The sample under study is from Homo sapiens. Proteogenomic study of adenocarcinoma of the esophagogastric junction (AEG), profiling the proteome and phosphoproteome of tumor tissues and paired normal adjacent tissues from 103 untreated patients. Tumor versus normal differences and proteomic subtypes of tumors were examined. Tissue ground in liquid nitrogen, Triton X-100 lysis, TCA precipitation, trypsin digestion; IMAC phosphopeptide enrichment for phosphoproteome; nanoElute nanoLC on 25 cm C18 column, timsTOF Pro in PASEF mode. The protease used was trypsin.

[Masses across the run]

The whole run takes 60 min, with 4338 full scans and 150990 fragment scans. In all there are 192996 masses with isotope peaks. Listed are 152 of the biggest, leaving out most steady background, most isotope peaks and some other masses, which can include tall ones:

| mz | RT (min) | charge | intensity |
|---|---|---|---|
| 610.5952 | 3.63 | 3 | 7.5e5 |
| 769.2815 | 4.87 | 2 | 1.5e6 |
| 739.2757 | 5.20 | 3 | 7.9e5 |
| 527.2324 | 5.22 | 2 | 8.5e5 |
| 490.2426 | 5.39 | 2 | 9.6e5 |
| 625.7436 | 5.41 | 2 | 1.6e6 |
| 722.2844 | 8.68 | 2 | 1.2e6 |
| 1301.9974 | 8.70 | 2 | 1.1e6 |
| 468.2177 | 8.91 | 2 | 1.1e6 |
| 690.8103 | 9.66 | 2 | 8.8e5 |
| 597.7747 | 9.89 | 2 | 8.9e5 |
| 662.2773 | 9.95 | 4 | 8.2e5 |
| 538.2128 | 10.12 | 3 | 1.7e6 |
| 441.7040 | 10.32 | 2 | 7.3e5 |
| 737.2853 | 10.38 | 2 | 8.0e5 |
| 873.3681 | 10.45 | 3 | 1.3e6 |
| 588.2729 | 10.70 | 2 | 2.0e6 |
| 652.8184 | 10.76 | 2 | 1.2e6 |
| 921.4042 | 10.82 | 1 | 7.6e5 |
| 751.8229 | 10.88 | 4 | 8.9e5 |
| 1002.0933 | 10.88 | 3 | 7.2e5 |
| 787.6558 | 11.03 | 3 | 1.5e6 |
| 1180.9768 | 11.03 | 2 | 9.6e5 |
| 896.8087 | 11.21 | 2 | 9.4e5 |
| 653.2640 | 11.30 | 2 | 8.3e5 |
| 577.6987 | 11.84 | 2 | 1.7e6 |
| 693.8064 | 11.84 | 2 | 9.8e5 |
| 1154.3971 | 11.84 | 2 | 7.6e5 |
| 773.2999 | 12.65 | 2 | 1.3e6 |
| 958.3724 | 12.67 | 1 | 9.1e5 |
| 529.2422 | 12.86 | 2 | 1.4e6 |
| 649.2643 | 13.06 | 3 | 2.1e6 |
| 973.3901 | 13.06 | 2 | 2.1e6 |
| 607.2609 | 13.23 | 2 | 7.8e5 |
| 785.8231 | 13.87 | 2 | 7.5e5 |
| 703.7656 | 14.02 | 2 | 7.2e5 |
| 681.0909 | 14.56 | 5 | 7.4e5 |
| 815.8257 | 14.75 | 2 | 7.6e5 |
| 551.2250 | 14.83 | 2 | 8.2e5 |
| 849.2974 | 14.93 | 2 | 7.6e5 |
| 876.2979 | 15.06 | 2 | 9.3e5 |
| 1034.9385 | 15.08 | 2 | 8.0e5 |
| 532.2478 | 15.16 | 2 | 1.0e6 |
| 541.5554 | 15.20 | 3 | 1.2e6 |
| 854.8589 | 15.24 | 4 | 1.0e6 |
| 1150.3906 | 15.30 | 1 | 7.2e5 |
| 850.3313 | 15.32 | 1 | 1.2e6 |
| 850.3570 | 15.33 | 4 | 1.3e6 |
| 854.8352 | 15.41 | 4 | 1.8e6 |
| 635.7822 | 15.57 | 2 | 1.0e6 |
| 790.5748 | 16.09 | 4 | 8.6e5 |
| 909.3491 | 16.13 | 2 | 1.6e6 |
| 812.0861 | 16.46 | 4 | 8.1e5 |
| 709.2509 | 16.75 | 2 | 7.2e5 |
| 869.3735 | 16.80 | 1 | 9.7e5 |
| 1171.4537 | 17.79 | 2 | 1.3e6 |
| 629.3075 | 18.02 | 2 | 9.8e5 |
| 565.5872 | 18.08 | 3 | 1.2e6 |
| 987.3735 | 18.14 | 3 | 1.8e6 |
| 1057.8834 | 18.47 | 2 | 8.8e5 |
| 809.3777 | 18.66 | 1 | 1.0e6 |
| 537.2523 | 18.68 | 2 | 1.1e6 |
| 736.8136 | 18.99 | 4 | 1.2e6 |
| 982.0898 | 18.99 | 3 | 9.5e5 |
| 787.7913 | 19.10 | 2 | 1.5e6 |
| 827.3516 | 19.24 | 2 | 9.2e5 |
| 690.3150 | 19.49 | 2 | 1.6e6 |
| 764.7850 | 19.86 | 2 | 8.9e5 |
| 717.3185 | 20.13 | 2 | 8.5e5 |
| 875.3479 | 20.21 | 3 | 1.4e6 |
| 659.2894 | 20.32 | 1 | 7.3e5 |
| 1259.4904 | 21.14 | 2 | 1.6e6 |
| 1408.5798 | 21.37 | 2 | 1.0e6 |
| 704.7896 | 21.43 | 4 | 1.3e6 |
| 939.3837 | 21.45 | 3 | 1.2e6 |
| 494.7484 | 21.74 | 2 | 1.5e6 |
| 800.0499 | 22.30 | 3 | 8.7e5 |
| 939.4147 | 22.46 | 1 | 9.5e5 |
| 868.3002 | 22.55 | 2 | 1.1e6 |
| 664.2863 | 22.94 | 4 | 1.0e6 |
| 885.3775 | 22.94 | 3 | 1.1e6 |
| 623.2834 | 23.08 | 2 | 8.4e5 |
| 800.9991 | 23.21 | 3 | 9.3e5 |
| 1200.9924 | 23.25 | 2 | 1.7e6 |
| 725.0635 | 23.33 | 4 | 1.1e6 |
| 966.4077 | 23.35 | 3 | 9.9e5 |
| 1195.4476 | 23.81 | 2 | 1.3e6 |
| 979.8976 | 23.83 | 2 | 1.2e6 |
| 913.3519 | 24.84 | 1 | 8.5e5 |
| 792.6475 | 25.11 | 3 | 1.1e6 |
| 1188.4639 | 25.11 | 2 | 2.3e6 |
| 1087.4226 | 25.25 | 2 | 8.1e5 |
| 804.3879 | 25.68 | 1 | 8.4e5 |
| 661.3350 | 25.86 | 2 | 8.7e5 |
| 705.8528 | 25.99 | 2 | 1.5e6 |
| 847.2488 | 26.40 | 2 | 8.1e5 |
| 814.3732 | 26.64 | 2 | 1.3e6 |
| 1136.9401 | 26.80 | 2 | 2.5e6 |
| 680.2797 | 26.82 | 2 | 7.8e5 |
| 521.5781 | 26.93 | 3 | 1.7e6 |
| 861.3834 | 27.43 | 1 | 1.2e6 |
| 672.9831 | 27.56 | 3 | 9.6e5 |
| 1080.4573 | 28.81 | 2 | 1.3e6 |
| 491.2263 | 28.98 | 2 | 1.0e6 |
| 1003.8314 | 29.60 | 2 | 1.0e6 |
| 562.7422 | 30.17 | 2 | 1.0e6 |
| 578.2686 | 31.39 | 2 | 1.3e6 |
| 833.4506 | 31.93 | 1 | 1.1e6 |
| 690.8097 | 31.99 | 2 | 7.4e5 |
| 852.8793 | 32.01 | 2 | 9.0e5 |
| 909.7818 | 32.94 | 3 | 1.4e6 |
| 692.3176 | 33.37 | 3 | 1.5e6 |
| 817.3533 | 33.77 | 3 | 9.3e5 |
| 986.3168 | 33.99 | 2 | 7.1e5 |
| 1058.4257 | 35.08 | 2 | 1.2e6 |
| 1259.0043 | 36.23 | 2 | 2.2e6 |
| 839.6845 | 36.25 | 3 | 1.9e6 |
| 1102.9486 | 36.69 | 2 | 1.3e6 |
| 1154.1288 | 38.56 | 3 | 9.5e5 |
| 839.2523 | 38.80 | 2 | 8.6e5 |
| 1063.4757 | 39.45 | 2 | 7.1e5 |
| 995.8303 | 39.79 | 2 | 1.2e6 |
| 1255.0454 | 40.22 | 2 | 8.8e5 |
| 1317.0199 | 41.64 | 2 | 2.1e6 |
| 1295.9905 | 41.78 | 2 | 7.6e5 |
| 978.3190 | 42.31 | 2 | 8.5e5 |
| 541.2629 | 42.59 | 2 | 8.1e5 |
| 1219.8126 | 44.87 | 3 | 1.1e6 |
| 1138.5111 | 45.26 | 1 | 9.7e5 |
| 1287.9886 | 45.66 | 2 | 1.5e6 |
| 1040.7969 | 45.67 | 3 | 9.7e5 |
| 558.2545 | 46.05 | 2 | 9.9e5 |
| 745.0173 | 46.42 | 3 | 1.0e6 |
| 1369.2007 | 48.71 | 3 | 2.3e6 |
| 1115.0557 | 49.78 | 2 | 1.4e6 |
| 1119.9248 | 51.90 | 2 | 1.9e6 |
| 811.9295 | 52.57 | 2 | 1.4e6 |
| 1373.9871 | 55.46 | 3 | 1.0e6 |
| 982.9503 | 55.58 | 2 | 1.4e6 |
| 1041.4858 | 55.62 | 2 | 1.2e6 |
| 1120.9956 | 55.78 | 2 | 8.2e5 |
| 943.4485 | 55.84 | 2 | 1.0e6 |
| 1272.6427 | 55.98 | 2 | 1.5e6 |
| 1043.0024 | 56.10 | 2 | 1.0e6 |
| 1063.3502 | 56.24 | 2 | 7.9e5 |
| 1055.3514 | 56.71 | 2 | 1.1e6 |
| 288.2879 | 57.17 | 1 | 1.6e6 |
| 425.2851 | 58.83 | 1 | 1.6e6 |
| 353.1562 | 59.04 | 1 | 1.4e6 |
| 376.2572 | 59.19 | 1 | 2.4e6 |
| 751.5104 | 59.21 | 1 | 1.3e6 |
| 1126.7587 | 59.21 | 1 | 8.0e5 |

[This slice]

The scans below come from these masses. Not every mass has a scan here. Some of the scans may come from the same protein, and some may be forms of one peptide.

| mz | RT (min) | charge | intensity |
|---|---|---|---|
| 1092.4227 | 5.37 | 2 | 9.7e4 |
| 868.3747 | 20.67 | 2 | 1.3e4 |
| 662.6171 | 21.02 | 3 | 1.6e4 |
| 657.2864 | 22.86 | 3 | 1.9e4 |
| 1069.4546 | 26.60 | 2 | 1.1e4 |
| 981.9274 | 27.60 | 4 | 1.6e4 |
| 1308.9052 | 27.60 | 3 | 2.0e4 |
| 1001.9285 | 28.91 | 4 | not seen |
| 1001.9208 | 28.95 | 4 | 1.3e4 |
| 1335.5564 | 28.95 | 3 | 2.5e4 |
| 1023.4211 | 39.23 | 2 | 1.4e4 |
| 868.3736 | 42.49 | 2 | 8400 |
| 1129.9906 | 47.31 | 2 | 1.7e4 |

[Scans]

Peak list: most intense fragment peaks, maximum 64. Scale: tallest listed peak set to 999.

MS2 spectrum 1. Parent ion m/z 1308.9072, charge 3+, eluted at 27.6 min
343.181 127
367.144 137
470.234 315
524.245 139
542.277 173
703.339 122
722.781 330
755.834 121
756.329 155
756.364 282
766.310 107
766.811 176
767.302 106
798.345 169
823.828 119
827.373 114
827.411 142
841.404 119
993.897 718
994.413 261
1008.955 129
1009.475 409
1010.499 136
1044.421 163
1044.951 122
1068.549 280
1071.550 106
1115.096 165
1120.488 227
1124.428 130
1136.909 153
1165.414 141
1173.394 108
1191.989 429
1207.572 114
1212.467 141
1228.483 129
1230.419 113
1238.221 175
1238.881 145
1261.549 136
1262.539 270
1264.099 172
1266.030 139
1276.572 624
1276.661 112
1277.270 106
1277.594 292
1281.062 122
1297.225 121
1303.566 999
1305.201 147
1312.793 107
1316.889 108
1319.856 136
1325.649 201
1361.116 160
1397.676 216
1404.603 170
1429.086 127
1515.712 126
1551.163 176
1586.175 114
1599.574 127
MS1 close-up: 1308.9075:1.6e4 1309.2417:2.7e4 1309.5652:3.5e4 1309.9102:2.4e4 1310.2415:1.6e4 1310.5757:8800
Explained peaks:
798.35 y6
722.78 y12^2
766.31 y13^2
993.90 y18^2
1044.42 y19^2
1429.09 y28^2
1261.55 y38^3
470.23 b6
756.36 b9
827.41 b10
1068.55 b12
1325.65 b15
524.25 b7-NH3
766.81 y13^2 iso1
Putative peptide: AAAGAQASQAQLGEAAGPASETPAGTESPHSSAS(+79.97)PC(+57.02)QEHK
Est. probability: 0.60
Alternatives: AAAGAQASQAQLGEAAGPASETPAGTESPHSS(+79.97)ASPC(+57.02)QEHK 0.10; AAAGAQASQAQLGEAAGPASETPAGTESPHS(+79.97)SASPC(+57.02)QEHK 0.10; AAAGAQASQAQLGEAAGPASETPAGTES(+79.97)PHSSASPC(+57.02)QEHK 0.05
The fragments leave the site open.

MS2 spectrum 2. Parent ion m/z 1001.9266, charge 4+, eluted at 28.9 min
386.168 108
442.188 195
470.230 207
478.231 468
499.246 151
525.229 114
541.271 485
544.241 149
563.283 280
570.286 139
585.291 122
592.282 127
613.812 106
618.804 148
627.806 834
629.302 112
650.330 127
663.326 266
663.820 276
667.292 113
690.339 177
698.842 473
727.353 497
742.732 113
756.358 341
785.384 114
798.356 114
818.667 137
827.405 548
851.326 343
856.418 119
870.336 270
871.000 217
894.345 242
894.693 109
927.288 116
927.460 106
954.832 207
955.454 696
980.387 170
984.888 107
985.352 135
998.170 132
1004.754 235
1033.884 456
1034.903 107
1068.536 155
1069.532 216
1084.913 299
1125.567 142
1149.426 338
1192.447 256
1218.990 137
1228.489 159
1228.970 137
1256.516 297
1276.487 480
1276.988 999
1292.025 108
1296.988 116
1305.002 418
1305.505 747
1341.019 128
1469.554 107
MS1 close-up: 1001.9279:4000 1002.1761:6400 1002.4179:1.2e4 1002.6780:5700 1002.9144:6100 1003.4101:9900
Explained peaks:
798.36 y6
985.35 y17^2
1033.88 y18^2
1192.45 y21^2
1276.49 y23^2
851.33 y23^3
1305.00 y24^2
870.34 y24^3
470.23 b6
541.27 b7
756.36 b9
827.41 b10
955.45 b11
1068.54 b12
1125.57 b13
984.89 y18-H3PO4^2
927.46 a11
1276.99 y23^2 iso1
1305.51 y24^2 iso1
Putative peptide: AAAGAQASQAQLGEAAGPASETPAGTES(+79.97)PHSSAS(+79.97)PC(+57.02)QEHK
Est. probability: 0.50
Alternatives: AAAGAQASQAQLGEAAGPASETPAGTES(+79.97)PHSS(+79.97)ASPC(+57.02)QEHK 0.10; AAAGAQASQAQLGEAAGPASETPAGT(+79.97)ESPHSSAS(+79.97)PC(+57.02)QEHK 0.05; AAAGAQASQAQLGEAAGPASETPAGTESPHSS(+79.97)AS(+79.97)PC(+57.02)QEHK 0.05
The fragments leave the site open.

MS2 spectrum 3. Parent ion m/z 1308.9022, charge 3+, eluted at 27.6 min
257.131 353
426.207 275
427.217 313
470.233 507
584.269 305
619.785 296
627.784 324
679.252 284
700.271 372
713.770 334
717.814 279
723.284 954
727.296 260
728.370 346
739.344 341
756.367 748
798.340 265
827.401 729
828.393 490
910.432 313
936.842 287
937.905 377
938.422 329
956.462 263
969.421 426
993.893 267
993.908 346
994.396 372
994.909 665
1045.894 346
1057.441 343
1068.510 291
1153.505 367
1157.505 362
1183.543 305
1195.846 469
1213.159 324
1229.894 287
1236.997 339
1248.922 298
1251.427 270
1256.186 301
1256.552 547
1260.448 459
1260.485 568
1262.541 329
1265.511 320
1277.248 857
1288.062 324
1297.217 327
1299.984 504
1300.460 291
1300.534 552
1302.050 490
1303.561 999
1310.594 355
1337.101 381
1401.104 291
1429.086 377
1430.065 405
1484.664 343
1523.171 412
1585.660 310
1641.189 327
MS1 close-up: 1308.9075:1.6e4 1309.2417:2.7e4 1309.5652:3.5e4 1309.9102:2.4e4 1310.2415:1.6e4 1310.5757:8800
Explained peaks:
993.91 y18^2
1300.53 y25^2
1429.09 y28^2
470.23 b6
756.37 b9
827.40 b10
713.77 y12-H2O^2
739.34 b9-NH3
938.42 b11-NH3
728.37 a9
Putative peptide: AAAGAQASQAQLGEAAGPASETPAGTESPHSSAS(+79.97)PC(+57.02)QEHK
Est. probability: 0.35
Alternatives: AAAGAQASQAQLGEAAGPASETPAGTES(+79.97)PHSSASPC(+57.02)QEHK 0.15
The fragments leave the site open.

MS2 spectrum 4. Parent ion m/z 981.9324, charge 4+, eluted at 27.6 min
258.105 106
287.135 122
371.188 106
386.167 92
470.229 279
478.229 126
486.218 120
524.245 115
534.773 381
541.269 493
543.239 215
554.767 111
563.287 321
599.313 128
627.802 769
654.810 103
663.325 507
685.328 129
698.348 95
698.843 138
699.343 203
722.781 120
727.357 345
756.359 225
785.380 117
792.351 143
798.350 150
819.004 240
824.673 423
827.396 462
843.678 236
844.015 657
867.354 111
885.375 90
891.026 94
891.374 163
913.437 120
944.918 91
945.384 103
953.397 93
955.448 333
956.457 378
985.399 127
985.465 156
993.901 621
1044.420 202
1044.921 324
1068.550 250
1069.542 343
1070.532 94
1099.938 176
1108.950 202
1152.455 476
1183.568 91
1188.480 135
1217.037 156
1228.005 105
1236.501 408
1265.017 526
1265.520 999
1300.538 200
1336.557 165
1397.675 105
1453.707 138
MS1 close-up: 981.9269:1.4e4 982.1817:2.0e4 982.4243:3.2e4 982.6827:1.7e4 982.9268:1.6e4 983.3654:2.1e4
Explained peaks:
798.35 y6
885.38 y7
722.78 y12^2
945.38 y17^2
993.90 y18^2
1044.42 y19^2
1108.95 y20^2
1152.46 y21^2
1236.50 y23^2
824.67 y23^3
1265.02 y24^2
843.68 y24^3
1300.54 y25^2
867.35 y25^3
891.03 y26^3
470.23 b6
541.27 b7
756.36 b9
827.40 b10
955.45 b11
1068.55 b12
1453.71 b17
944.92 y18-H3PO4^2
985.40 y18-NH3^2
1099.94 y20-H2O^2
1228.01 y23-NH3^2
524.25 b7-NH3
258.11 int QE
287.14 int QAS
371.19 int LGEA
486.22 int PASET
543.24 int PAGTES
844.02 y24^3 iso1
956.46 b11 iso1
1044.92 y19^2 iso1
1265.52 y24^2 iso1
Putative peptide: AAAGAQASQAQLGEAAGPASETPAGTESPHSS(+79.97)ASPC(+57.02)QEHK
Est. probability: 0.30
Alternatives: AAAGAQASQAQLGEAAGPASETPAGTESPHS(+79.97)SASPC(+57.02)QEHK 0.25; AAAGAQASQAQLGEAAGPASETPAGTESPHSSAS(+79.97)PC(+57.02)QEHK 0.25; AAAGAQASQAQLGEAAGPASETPAGTES(+79.97)PHSSASPC(+57.02)QEHK 0.10
The fragments leave the site open.

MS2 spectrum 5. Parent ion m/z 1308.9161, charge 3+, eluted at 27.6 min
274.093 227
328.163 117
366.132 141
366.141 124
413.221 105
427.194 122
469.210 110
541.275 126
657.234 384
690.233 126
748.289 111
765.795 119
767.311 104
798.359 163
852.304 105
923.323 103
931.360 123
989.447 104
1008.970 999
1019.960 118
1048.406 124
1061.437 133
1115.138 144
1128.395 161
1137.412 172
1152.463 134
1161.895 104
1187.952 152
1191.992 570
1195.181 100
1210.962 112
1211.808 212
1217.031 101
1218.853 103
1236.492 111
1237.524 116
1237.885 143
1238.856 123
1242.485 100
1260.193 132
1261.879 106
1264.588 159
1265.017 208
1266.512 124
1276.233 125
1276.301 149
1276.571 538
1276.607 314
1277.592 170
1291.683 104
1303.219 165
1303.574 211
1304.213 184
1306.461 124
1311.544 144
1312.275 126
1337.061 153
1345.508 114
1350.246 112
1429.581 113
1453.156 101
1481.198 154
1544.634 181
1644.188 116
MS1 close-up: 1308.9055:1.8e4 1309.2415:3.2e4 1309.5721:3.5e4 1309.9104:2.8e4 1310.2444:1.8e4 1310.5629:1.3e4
Explained peaks:
413.22 y3
798.36 y6
1152.46 y21^2
1236.49 y23^2
1265.02 y24^2
541.28 b7
1276.23 prec-H3PO4^3
1303.22 prec-NH3^3
1276.57 prec-H3PO4^3 iso1
Putative peptide: AAAGAQASQAQLGEAAGPASETPAGTESPHSSAS(+79.97)PC(+57.02)QEHK
Est. probability: 0.30
Alternatives: AAAGAQASQAQLGEAAGPASETPAGTES(+79.97)PHSSASPC(+57.02)QEHK 0.15; AAAGAQASQAQLGEAAGPASETPAGTESPHSS(+79.97)ASPC(+57.02)QEHK 0.05; AAAGAQASQAQLGEAAGPASETPAGTESPHS(+79.97)SASPC(+57.02)QEHK 0.05
The fragments leave the site open.

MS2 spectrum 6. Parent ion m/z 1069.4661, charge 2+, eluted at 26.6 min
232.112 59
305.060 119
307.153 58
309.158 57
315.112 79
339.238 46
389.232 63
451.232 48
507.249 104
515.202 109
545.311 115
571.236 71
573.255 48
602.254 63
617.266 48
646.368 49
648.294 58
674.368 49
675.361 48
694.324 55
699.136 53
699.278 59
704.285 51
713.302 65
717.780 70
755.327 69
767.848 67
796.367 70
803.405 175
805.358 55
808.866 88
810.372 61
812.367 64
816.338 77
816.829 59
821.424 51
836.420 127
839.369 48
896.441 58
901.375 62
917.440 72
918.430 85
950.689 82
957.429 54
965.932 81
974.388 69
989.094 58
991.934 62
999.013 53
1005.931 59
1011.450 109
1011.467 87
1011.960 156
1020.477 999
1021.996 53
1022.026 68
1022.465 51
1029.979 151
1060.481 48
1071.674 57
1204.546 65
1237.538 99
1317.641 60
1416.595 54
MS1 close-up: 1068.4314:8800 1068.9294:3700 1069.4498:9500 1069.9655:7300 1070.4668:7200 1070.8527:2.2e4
Explained peaks:
507.25 y4
836.42 y7
1237.54 y11
812.37 y14^2
917.44 y16^2
305.06 b2
515.20 b4
901.38 b7
816.34 b14^2
991.93 y17-H2O^2
545.31 b5-H3PO4
674.37 b6-H3PO4
755.33 b6-NH3
803.41 b7-H3PO4
1204.55 b11-H3PO4
1317.64 b12-H3PO4
1020.48 prec-H3PO4^2
1060.48 prec-H2O^2
315.11 int PC(+57.02)G
339.24 int PIK
602.25 int PC(+57.02)GSLS
Putative peptide: HS(+79.97)PIKEEPC(+57.02)GSLSETVC(+57.02)K
Est. probability: 0.90
Alternatives: none in contention

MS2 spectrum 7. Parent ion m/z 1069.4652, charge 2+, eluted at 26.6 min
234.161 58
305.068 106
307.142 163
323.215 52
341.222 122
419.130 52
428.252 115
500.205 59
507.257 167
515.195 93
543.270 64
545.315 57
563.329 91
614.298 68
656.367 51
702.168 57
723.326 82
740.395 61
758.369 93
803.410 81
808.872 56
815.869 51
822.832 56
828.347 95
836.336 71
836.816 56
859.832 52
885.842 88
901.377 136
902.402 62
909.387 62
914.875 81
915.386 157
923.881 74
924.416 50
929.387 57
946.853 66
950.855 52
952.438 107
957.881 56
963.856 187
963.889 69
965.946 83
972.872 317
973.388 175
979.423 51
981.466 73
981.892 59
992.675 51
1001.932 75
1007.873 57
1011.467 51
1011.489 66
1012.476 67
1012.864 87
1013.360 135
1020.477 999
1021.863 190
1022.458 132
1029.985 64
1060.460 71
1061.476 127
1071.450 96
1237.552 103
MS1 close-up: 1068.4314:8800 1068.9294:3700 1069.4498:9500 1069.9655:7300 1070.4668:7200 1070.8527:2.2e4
The same precursor as scan 6 and at about the same time. Shared peaks include that scan's b2, b4, b7, y4 and y11.
Explained peaks:
307.14 y2
507.26 y4
723.33 y6
1237.55 y11
305.07 b2
515.20 b4
901.38 b7
545.32 b5-H3PO4
803.41 b7-H3PO4
1020.48 prec-H3PO4^2
1060.46 prec-H2O^2
Putative peptide: HS(+79.97)PIKEEPC(+57.02)GSLSETVC(+57.02)K
Est. probability: 0.90
Alternatives: none in contention

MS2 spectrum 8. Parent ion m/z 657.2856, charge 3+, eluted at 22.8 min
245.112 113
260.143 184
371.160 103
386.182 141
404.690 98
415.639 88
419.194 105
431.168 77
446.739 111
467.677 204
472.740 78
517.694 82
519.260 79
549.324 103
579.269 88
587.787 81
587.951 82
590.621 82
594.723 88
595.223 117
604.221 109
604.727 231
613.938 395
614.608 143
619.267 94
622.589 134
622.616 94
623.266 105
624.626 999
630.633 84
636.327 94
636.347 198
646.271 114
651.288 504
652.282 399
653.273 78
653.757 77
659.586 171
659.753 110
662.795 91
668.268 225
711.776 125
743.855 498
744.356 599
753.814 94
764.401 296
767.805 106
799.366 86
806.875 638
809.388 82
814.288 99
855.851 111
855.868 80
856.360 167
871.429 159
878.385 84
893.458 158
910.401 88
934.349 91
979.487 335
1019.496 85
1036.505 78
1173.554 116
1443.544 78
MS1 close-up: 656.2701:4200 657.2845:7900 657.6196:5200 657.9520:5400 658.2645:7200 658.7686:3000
Explained peaks:
549.32 y4
636.35 y5
764.40 y6
446.74 y7^2
979.49 y8
1036.51 y9
1173.55 y10
743.86 y13^2
855.87 y15^2
260.14 b2
934.35 b8
467.68 b8^2
1019.50 y9-NH3
806.88 y15-H3PO4^2
386.18 b4-H3PO4
594.72 b11-H2O^2
595.22 b11-NH3^2
624.63 prec-H3PO4^3
651.29 prec-H2O^3
744.36 y13^2 iso1
Putative peptide: MKGS(+79.97)PSEHGSQQSIFNR
Est. probability: 0.98
Alternatives: none in contention

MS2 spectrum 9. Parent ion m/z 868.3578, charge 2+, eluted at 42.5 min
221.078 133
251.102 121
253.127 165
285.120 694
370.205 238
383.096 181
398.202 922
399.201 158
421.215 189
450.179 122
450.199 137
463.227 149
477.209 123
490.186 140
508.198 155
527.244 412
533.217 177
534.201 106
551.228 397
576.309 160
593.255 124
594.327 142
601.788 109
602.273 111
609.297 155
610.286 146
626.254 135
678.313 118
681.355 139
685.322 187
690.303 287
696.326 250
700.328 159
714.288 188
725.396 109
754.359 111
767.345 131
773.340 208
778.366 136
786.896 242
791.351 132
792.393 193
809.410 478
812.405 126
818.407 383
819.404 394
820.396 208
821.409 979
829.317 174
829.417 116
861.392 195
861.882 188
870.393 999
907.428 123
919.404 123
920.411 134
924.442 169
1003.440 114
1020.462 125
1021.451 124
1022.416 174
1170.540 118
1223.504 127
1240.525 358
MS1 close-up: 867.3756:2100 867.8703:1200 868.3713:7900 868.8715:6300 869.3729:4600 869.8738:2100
Explained peaks:
221.08 y2
450.18 y4
551.23 y5
714.29 y6
829.32 y7
1240.53 y11
383.10 b3
1022.42 b9
533.22 y5-H2O
534.20 y5-NH3
1223.50 y11-NH3
285.12 b3-H3PO4
398.20 b4-H3PO4
609.30 b6-H3PO4
696.33 b7-H3PO4
809.41 b8-H3PO4
924.44 b9-H3PO4
508.20 int DYTQ
527.24 int PNSLD
690.30 int PNSLDY
Putative peptide: S(+79.97)QSLPNSLDYTQTSD
Est. probability: 0.75
Alternatives: SQS(+79.97)LPNSLDYTQTSD 0.25
The fragments leave the site open.

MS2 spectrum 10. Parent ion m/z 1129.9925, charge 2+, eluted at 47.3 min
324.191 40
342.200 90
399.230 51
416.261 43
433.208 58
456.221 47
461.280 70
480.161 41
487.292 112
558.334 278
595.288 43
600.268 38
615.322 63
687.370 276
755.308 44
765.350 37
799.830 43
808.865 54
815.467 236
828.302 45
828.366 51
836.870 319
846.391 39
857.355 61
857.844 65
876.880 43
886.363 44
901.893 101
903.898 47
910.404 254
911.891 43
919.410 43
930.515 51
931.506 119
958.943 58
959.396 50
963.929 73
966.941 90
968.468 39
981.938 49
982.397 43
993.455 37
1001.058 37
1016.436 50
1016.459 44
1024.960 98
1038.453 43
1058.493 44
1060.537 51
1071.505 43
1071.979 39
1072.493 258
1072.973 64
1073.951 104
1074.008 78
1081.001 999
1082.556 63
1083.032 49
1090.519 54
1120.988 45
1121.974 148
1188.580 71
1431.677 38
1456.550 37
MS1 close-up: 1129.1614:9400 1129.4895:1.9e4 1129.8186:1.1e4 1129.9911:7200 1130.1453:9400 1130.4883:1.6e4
Explained peaks: no ion series assigned
Putative peptide: no peptide assigned

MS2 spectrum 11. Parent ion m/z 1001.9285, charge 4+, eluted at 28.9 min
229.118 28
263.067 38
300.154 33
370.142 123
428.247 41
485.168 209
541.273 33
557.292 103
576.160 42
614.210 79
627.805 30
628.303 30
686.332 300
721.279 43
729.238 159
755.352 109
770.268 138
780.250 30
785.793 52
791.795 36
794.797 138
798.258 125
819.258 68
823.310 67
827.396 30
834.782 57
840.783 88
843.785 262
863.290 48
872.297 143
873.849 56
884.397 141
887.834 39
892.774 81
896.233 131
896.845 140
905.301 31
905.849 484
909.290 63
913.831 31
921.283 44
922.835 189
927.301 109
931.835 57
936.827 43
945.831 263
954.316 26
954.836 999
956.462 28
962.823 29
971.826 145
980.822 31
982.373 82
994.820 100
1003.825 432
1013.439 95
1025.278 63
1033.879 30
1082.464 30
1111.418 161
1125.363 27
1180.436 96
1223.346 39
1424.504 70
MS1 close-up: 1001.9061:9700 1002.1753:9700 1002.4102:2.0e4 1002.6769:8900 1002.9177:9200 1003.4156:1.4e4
Explained peaks:
1033.88 y18^2
541.27 b7
628.30 b8
827.40 b10
Putative peptide: AAAGAQASQAQLGEAAGPASETPAGTES(+79.97)PHSSAS(+79.97)PC(+57.02)QEHK
Est. probability: 0.20
Alternatives: AAAGAQASQAQLGEAAGPASET(+79.97)PAGTESPHSSAS(+79.97)PC(+57.02)QEHK 0.05
The fragments leave the site open.

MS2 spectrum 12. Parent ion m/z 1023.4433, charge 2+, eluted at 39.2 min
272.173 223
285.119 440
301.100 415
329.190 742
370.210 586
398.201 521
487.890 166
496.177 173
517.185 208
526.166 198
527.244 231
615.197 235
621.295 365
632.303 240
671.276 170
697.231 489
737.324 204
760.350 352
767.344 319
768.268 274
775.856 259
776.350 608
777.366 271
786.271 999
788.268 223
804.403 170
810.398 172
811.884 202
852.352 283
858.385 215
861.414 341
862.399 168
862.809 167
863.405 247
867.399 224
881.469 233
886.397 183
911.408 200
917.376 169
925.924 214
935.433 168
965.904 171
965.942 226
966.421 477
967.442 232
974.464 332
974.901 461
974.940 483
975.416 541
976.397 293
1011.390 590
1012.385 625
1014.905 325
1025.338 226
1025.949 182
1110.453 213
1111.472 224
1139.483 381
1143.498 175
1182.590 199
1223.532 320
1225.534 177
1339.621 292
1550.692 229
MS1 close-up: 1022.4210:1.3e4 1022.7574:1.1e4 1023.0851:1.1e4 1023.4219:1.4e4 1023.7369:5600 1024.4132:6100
Explained peaks:
329.19 y3
632.30 y6
760.35 y7
861.41 y8
1139.48 y10
1339.62 y12
1550.69 y14
775.86 y14^2
496.18 b4
767.34 y14-NH3^2
867.40 y16-NH3^2
285.12 b3-H3PO4
398.20 b4-H3PO4
974.46 prec-H3PO4^2
527.24 int PNSLD
Putative peptide: S(+79.97)QSLPNSLDYTQTSDPGR
Est. probability: 0.80
Alternatives: SQS(+79.97)LPNSLDYTQTSDPGR 0.10
The fragments leave the site open.

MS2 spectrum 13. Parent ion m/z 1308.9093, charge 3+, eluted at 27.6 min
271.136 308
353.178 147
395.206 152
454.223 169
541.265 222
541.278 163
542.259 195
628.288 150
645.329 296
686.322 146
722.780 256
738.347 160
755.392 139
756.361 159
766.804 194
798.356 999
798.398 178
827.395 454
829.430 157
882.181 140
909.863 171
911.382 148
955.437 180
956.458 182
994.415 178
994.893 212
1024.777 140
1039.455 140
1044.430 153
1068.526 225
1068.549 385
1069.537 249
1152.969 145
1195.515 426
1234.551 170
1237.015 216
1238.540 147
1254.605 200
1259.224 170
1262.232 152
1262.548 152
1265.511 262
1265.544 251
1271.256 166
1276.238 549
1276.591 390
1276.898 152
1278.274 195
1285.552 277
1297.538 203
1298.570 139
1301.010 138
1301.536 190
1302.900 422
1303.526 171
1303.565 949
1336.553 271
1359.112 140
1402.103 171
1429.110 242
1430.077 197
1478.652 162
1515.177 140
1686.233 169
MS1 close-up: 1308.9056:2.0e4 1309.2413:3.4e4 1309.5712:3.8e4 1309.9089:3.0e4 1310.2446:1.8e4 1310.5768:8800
Explained peaks:
798.36 y6
722.78 y12^2
909.86 y16^2
1044.43 y19^2
1429.11 y28^2
271.14 b4
541.28 b7
756.36 b9
827.40 b10
1068.55 b12
1254.61 b14
395.21 y3-H2O
738.35 b9-H2O
1515.18 b34-H3PO4^2
1276.24 prec-H3PO4^3
1302.90 prec-H2O^3
Putative peptide: AAAGAQASQAQLGEAAGPASETPAGTESPHSSAS(+79.97)PC(+57.02)QEHK
Est. probability: 0.55
Alternatives: AAAGAQASQAQLGEAAGPASETPAGTESPHSS(+79.97)ASPC(+57.02)QEHK 0.10; AAAGAQASQAQLGEAAGPASETPAGTESPHS(+79.97)SASPC(+57.02)QEHK 0.10; AAAGAQASQAQLGEAAGPASETPAGTES(+79.97)PHSSASPC(+57.02)QEHK 0.10
The fragments leave the site open.

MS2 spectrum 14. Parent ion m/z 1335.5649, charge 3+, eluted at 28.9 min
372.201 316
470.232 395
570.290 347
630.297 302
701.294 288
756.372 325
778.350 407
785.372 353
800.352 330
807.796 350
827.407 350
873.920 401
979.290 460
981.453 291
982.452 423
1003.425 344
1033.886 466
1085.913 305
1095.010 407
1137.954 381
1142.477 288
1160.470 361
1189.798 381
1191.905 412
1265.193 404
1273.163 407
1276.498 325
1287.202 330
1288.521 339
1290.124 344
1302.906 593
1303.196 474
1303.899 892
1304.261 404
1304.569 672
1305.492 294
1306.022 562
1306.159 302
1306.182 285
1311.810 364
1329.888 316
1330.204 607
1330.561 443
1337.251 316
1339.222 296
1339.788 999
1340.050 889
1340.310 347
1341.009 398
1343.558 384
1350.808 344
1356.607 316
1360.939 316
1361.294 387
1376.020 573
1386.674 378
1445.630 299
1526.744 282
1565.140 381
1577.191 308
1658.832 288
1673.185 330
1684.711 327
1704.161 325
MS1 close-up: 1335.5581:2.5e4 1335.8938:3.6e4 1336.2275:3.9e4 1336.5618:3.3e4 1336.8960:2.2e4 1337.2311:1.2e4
Explained peaks:
701.29 y5
1033.89 y18^2
1276.50 y23^2
1376.02 y26^2
470.23 b6
756.37 b9
827.41 b10
1302.91 prec-H3PO4^3
1329.89 prec-NH3^3
Putative peptide: AAAGAQASQAQLGEAAGPASETPAGTES(+79.97)PHSSAS(+79.97)PC(+57.02)QEHK
Est. probability: 0.30
Alternatives: AAAGAQASQAQLGEAAGPASETPAGTES(+79.97)PHSS(+79.97)ASPC(+57.02)QEHK 0.05; AAAGAQASQAQLGEAAGPASETPAGTES(+79.97)PHS(+79.97)SASPC(+57.02)QEHK 0.05
The fragments leave the site open.

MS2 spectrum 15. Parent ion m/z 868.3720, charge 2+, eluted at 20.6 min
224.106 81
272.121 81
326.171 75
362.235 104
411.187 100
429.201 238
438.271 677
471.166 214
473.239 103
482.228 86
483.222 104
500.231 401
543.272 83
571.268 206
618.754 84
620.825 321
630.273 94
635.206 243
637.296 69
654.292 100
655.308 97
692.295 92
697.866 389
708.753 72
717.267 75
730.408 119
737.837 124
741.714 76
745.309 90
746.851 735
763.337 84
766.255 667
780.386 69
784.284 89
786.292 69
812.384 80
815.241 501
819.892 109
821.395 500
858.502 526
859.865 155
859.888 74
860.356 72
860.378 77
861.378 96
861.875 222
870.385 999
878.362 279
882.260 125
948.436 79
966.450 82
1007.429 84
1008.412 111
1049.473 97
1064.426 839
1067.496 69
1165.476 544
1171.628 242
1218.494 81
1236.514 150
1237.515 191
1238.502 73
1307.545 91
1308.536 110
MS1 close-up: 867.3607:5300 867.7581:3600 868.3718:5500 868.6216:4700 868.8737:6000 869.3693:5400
Explained peaks:
438.27 y4
692.30 y6
763.34 y7
878.36 y8
1064.43 y10
1165.48 y11
1236.51 y12
618.75 y12^2
1307.55 y13
429.20 b4
500.23 b5
571.27 b6
780.39 y8-H3PO4
860.36 y8-H2O
966.45 y10-H3PO4
1067.50 y11-H3PO4
1218.49 y12-H2O
745.31 y15-H2O^2
411.19 b4-H2O
482.23 b5-H2O
543.27 a6
859.87 prec-NH3^2
272.12 int AEA
1237.52 y12 iso1
Putative peptide: EVAEAATGEDASS(+79.97)PPPK
Est. probability: 0.80
Alternatives: EVAEAATGEDAS(+79.97)SPPPK 0.20
The fragments leave the site open.

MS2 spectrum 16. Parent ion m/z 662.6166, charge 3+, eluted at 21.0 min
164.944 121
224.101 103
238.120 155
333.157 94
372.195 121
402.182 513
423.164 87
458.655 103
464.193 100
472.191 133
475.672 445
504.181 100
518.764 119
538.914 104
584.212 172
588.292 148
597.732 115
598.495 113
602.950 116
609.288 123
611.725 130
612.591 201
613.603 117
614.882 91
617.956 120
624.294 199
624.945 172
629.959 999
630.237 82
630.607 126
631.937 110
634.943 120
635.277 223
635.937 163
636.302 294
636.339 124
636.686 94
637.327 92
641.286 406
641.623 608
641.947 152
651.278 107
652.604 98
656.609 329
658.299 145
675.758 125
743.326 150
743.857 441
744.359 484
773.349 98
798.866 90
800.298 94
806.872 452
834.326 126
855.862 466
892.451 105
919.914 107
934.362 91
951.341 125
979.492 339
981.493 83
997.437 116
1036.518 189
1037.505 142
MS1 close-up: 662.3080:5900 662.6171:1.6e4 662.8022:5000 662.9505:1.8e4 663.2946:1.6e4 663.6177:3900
Relative to scan 8, the neutral mass is about 15.99 Da heavier. The peaks in common include that scan's y5, y8, y9, y13^2 and y15^2. Moved by the same mass, divided by the ion's charge: scan 8's b8^2 to 475.67.
Explained peaks:
636.34 y5
892.45 y7
979.49 y8
1036.52 y9
518.76 y9^2
743.86 y13^2
855.86 y15^2
919.91 y16^2
333.16 b3
475.67 b8^2
504.18 b9^2
611.73 b11^2
675.76 b12^2
806.87 y15-H3PO4^2
402.18 b4-H3PO4
629.96 prec-H3PO4^3
641.29 prec-CH4SO^3
656.61 prec-H2O^3
641.62 prec-CH4SO^3 iso1
744.36 y13^2 iso1
Putative peptide: M(+15.99)KGS(+79.97)PSEHGSQQSIFNR
Est. probability: 0.99
Alternatives: none in contention

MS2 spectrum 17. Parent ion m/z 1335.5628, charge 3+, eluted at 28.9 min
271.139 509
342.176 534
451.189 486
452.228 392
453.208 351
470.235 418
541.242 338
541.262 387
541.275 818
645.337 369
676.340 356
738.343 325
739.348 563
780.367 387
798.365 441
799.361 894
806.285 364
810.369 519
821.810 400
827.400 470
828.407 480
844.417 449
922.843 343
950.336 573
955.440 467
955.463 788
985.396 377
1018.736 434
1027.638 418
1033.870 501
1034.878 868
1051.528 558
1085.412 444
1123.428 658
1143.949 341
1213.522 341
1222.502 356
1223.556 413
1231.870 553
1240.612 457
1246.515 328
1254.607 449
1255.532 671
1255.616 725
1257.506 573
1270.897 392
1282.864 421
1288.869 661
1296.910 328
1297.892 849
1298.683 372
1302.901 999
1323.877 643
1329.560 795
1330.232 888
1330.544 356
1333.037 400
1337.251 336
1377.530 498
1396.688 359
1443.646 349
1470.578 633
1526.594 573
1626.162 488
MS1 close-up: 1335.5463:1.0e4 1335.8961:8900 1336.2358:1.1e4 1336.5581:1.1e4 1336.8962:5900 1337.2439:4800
Explained peaks:
798.37 y6
1123.43 y9
806.29 y13^2
1033.87 y18^2
271.14 b4
342.18 b5
470.24 b6
541.28 b7
827.40 b10
955.46 b11
1254.61 b14
1396.69 b16
821.81 y14-H3PO4^2
452.23 b6-H2O
453.21 b6-NH3
738.34 b9-H2O
739.35 b9-NH3
810.37 b10-NH3
1051.53 b12-NH3
1302.90 prec-H3PO4^3
1329.56 prec-H2O^3
828.41 b10 iso1
Putative peptide: AAAGAQASQAQLGEAAGPASETPAGTES(+79.97)PHSSAS(+79.97)PC(+57.02)QEHK
Est. probability: 0.45
Alternatives: AAAGAQASQAQLGEAAGPASETPAGTES(+79.97)PHSS(+79.97)ASPC(+57.02)QEHK 0.10; AAAGAQASQAQLGEAAGPASETPAGTES(+79.97)PHS(+79.97)SASPC(+57.02)QEHK 0.10; AAAGAQASQAQLGEAAGPASETPAGTESPHS(+79.97)SAS(+79.97)PC(+57.02)QEHK 0.05
The fragments leave the site open.

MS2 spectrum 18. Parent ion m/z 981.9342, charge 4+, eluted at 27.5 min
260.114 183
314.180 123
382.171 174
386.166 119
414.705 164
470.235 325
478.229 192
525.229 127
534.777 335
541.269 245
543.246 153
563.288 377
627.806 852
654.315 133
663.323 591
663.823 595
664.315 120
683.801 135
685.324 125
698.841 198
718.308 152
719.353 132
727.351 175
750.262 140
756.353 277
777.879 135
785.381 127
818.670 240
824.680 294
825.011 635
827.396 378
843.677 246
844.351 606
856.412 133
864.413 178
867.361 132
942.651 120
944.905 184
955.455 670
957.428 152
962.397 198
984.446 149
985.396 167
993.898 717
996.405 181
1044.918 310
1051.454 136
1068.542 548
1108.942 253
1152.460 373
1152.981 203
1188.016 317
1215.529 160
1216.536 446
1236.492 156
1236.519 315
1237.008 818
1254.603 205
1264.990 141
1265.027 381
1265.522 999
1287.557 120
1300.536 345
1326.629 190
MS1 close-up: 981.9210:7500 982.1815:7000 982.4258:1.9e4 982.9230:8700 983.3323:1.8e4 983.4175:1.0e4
Explained peaks:
993.90 y18^2
1108.94 y20^2
1152.46 y21^2
1236.52 y23^2
824.68 y23^3
1265.03 y24^2
843.68 y24^3
1300.54 y25^2
867.36 y25^3
470.24 b6
541.27 b7
756.35 b9
827.40 b10
955.46 b11
1068.54 b12
1254.60 b14
944.91 y18-H3PO4^2
985.40 y18-NH3^2
957.43 prec-H3PO4^4
825.01 y23^3 iso1
1265.52 y24^2 iso1
Putative peptide: AAAGAQASQAQLGEAAGPASETPAGTESPHSSAS(+79.97)PC(+57.02)QEHK
Est. probability: 0.50
Alternatives: AAAGAQASQAQLGEAAGPASETPAGTES(+79.97)PHSSASPC(+57.02)QEHK 0.25; AAAGAQASQAQLGEAAGPASETPAGTESPHSS(+79.97)ASPC(+57.02)QEHK 0.05
The fragments leave the site open.

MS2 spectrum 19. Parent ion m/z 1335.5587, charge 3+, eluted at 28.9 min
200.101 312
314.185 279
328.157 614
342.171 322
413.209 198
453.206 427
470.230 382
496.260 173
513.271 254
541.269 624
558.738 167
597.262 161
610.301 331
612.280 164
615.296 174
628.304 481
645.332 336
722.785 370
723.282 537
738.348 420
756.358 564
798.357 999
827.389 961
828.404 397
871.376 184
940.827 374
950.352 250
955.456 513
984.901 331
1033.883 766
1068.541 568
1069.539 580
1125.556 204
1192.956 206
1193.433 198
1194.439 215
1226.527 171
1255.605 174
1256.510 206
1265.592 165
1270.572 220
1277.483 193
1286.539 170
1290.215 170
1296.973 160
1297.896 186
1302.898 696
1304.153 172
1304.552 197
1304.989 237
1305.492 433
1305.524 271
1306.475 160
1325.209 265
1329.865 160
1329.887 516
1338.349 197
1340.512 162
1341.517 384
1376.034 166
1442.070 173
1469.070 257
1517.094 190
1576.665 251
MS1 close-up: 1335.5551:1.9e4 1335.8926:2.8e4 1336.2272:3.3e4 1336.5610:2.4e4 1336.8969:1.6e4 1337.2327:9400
Explained peaks:
413.21 y3
798.36 y6
722.79 y12^2
1033.88 y18^2
1304.99 y24^2
1340.51 y25^2
1376.03 y26^2
1469.07 y28^2
342.17 b5
470.23 b6
541.27 b7
628.30 b8
756.36 b9
827.39 b10
955.46 b11
1068.54 b12
1125.56 b13
1193.43 y10-NH3
940.83 y16-H2O^2
984.90 y18-H3PO4^2
1517.09 y29-NH3^2
453.21 b6-NH3
610.30 b8-H2O
738.35 b9-H2O
513.27 a7
1302.90 prec-H3PO4^3
1329.89 prec-NH3^3
200.10 int AQ
328.16 int QAQ
723.28 y12^2 iso1
1069.54 b12 iso1
1194.44 y10-NH3 iso1
1305.49 y24^2 iso1
Putative peptide: AAAGAQASQAQLGEAAGPASETPAGTES(+79.97)PHSSAS(+79.97)PC(+57.02)QEHK
Est. probability: 0.45
Alternatives: AAAGAQASQAQLGEAAGPASETPAGT(+79.97)ESPHSSAS(+79.97)PC(+57.02)QEHK 0.10; AAAGAQASQAQLGEAAGPASETPAGTES(+79.97)PHSS(+79.97)ASPC(+57.02)QEHK 0.10; AAAGAQASQAQLGEAAGPASETPAGTES(+79.97)PHS(+79.97)SASPC(+57.02)QEHK 0.10
The fragments leave the site open.

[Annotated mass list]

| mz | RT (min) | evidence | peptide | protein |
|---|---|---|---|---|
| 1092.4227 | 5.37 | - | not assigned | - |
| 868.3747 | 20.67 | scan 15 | EVAEAATGEDASS(+79.97)PPPK (site uncertain) | VAT1 |
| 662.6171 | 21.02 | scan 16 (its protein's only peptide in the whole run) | M(+15.99)KGS(+79.97)PSEHGSQQSIFNR | CAPN13 (rests on one peptide) |
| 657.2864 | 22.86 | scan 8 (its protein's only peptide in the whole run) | MKGS(+79.97)PSEHGSQQSIFNR | CAPN13 (rests on one peptide) |
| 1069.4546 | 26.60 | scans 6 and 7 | HS(+79.97)PIKEEPC(+57.02)GSLSETVC(+57.02)K | MSL1 |
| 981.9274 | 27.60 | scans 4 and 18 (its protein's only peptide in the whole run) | AAAGAQASQAQLGEAAGPASETPAGTESPHSSAS(+79.97)PC(+57.02)QEHK (uncertain) | FOXA2, if the peptide is right (rests on one peptide) |
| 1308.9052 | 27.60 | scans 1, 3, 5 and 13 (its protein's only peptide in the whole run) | AAAGAQASQAQLGEAAGPASETPAGTESPHSSAS(+79.97)PC(+57.02)QEHK (site uncertain) | FOXA2 (rests on one peptide) |
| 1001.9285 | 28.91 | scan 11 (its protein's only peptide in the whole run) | AAAGAQASQAQLGEAAGPASETPAGTES(+79.97)PHSSAS(+79.97)PC(+57.02)QEHK (only a guess) | FOXA2, if the peptide is right (rests on one peptide) |
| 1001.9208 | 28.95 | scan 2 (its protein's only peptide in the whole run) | AAAGAQASQAQLGEAAGPASETPAGTES(+79.97)PHSSAS(+79.97)PC(+57.02)QEHK (uncertain) | FOXA2, if the peptide is right (rests on one peptide) |
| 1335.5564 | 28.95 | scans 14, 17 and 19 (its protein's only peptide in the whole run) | AAAGAQASQAQLGEAAGPASETPAGTES(+79.97)PHSSAS(+79.97)PC(+57.02)QEHK (only a guess) | FOXA2, if the peptide is right (rests on one peptide) |
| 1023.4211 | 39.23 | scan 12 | S(+79.97)QSLPNSLDYTQTSDPGR (site uncertain) | RMDN3 |
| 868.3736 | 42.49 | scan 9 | S(+79.97)QSLPNSLDYTQTSD (site uncertain) | RMDN3 |
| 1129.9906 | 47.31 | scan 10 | not assigned | - |

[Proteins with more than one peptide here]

- Scans 9 and 12: 2 peptides of Regulator of microtubule dynamics protein 3 (RMDN3, Q96TC7). These scans cover residues 44-61 of its 470 residues.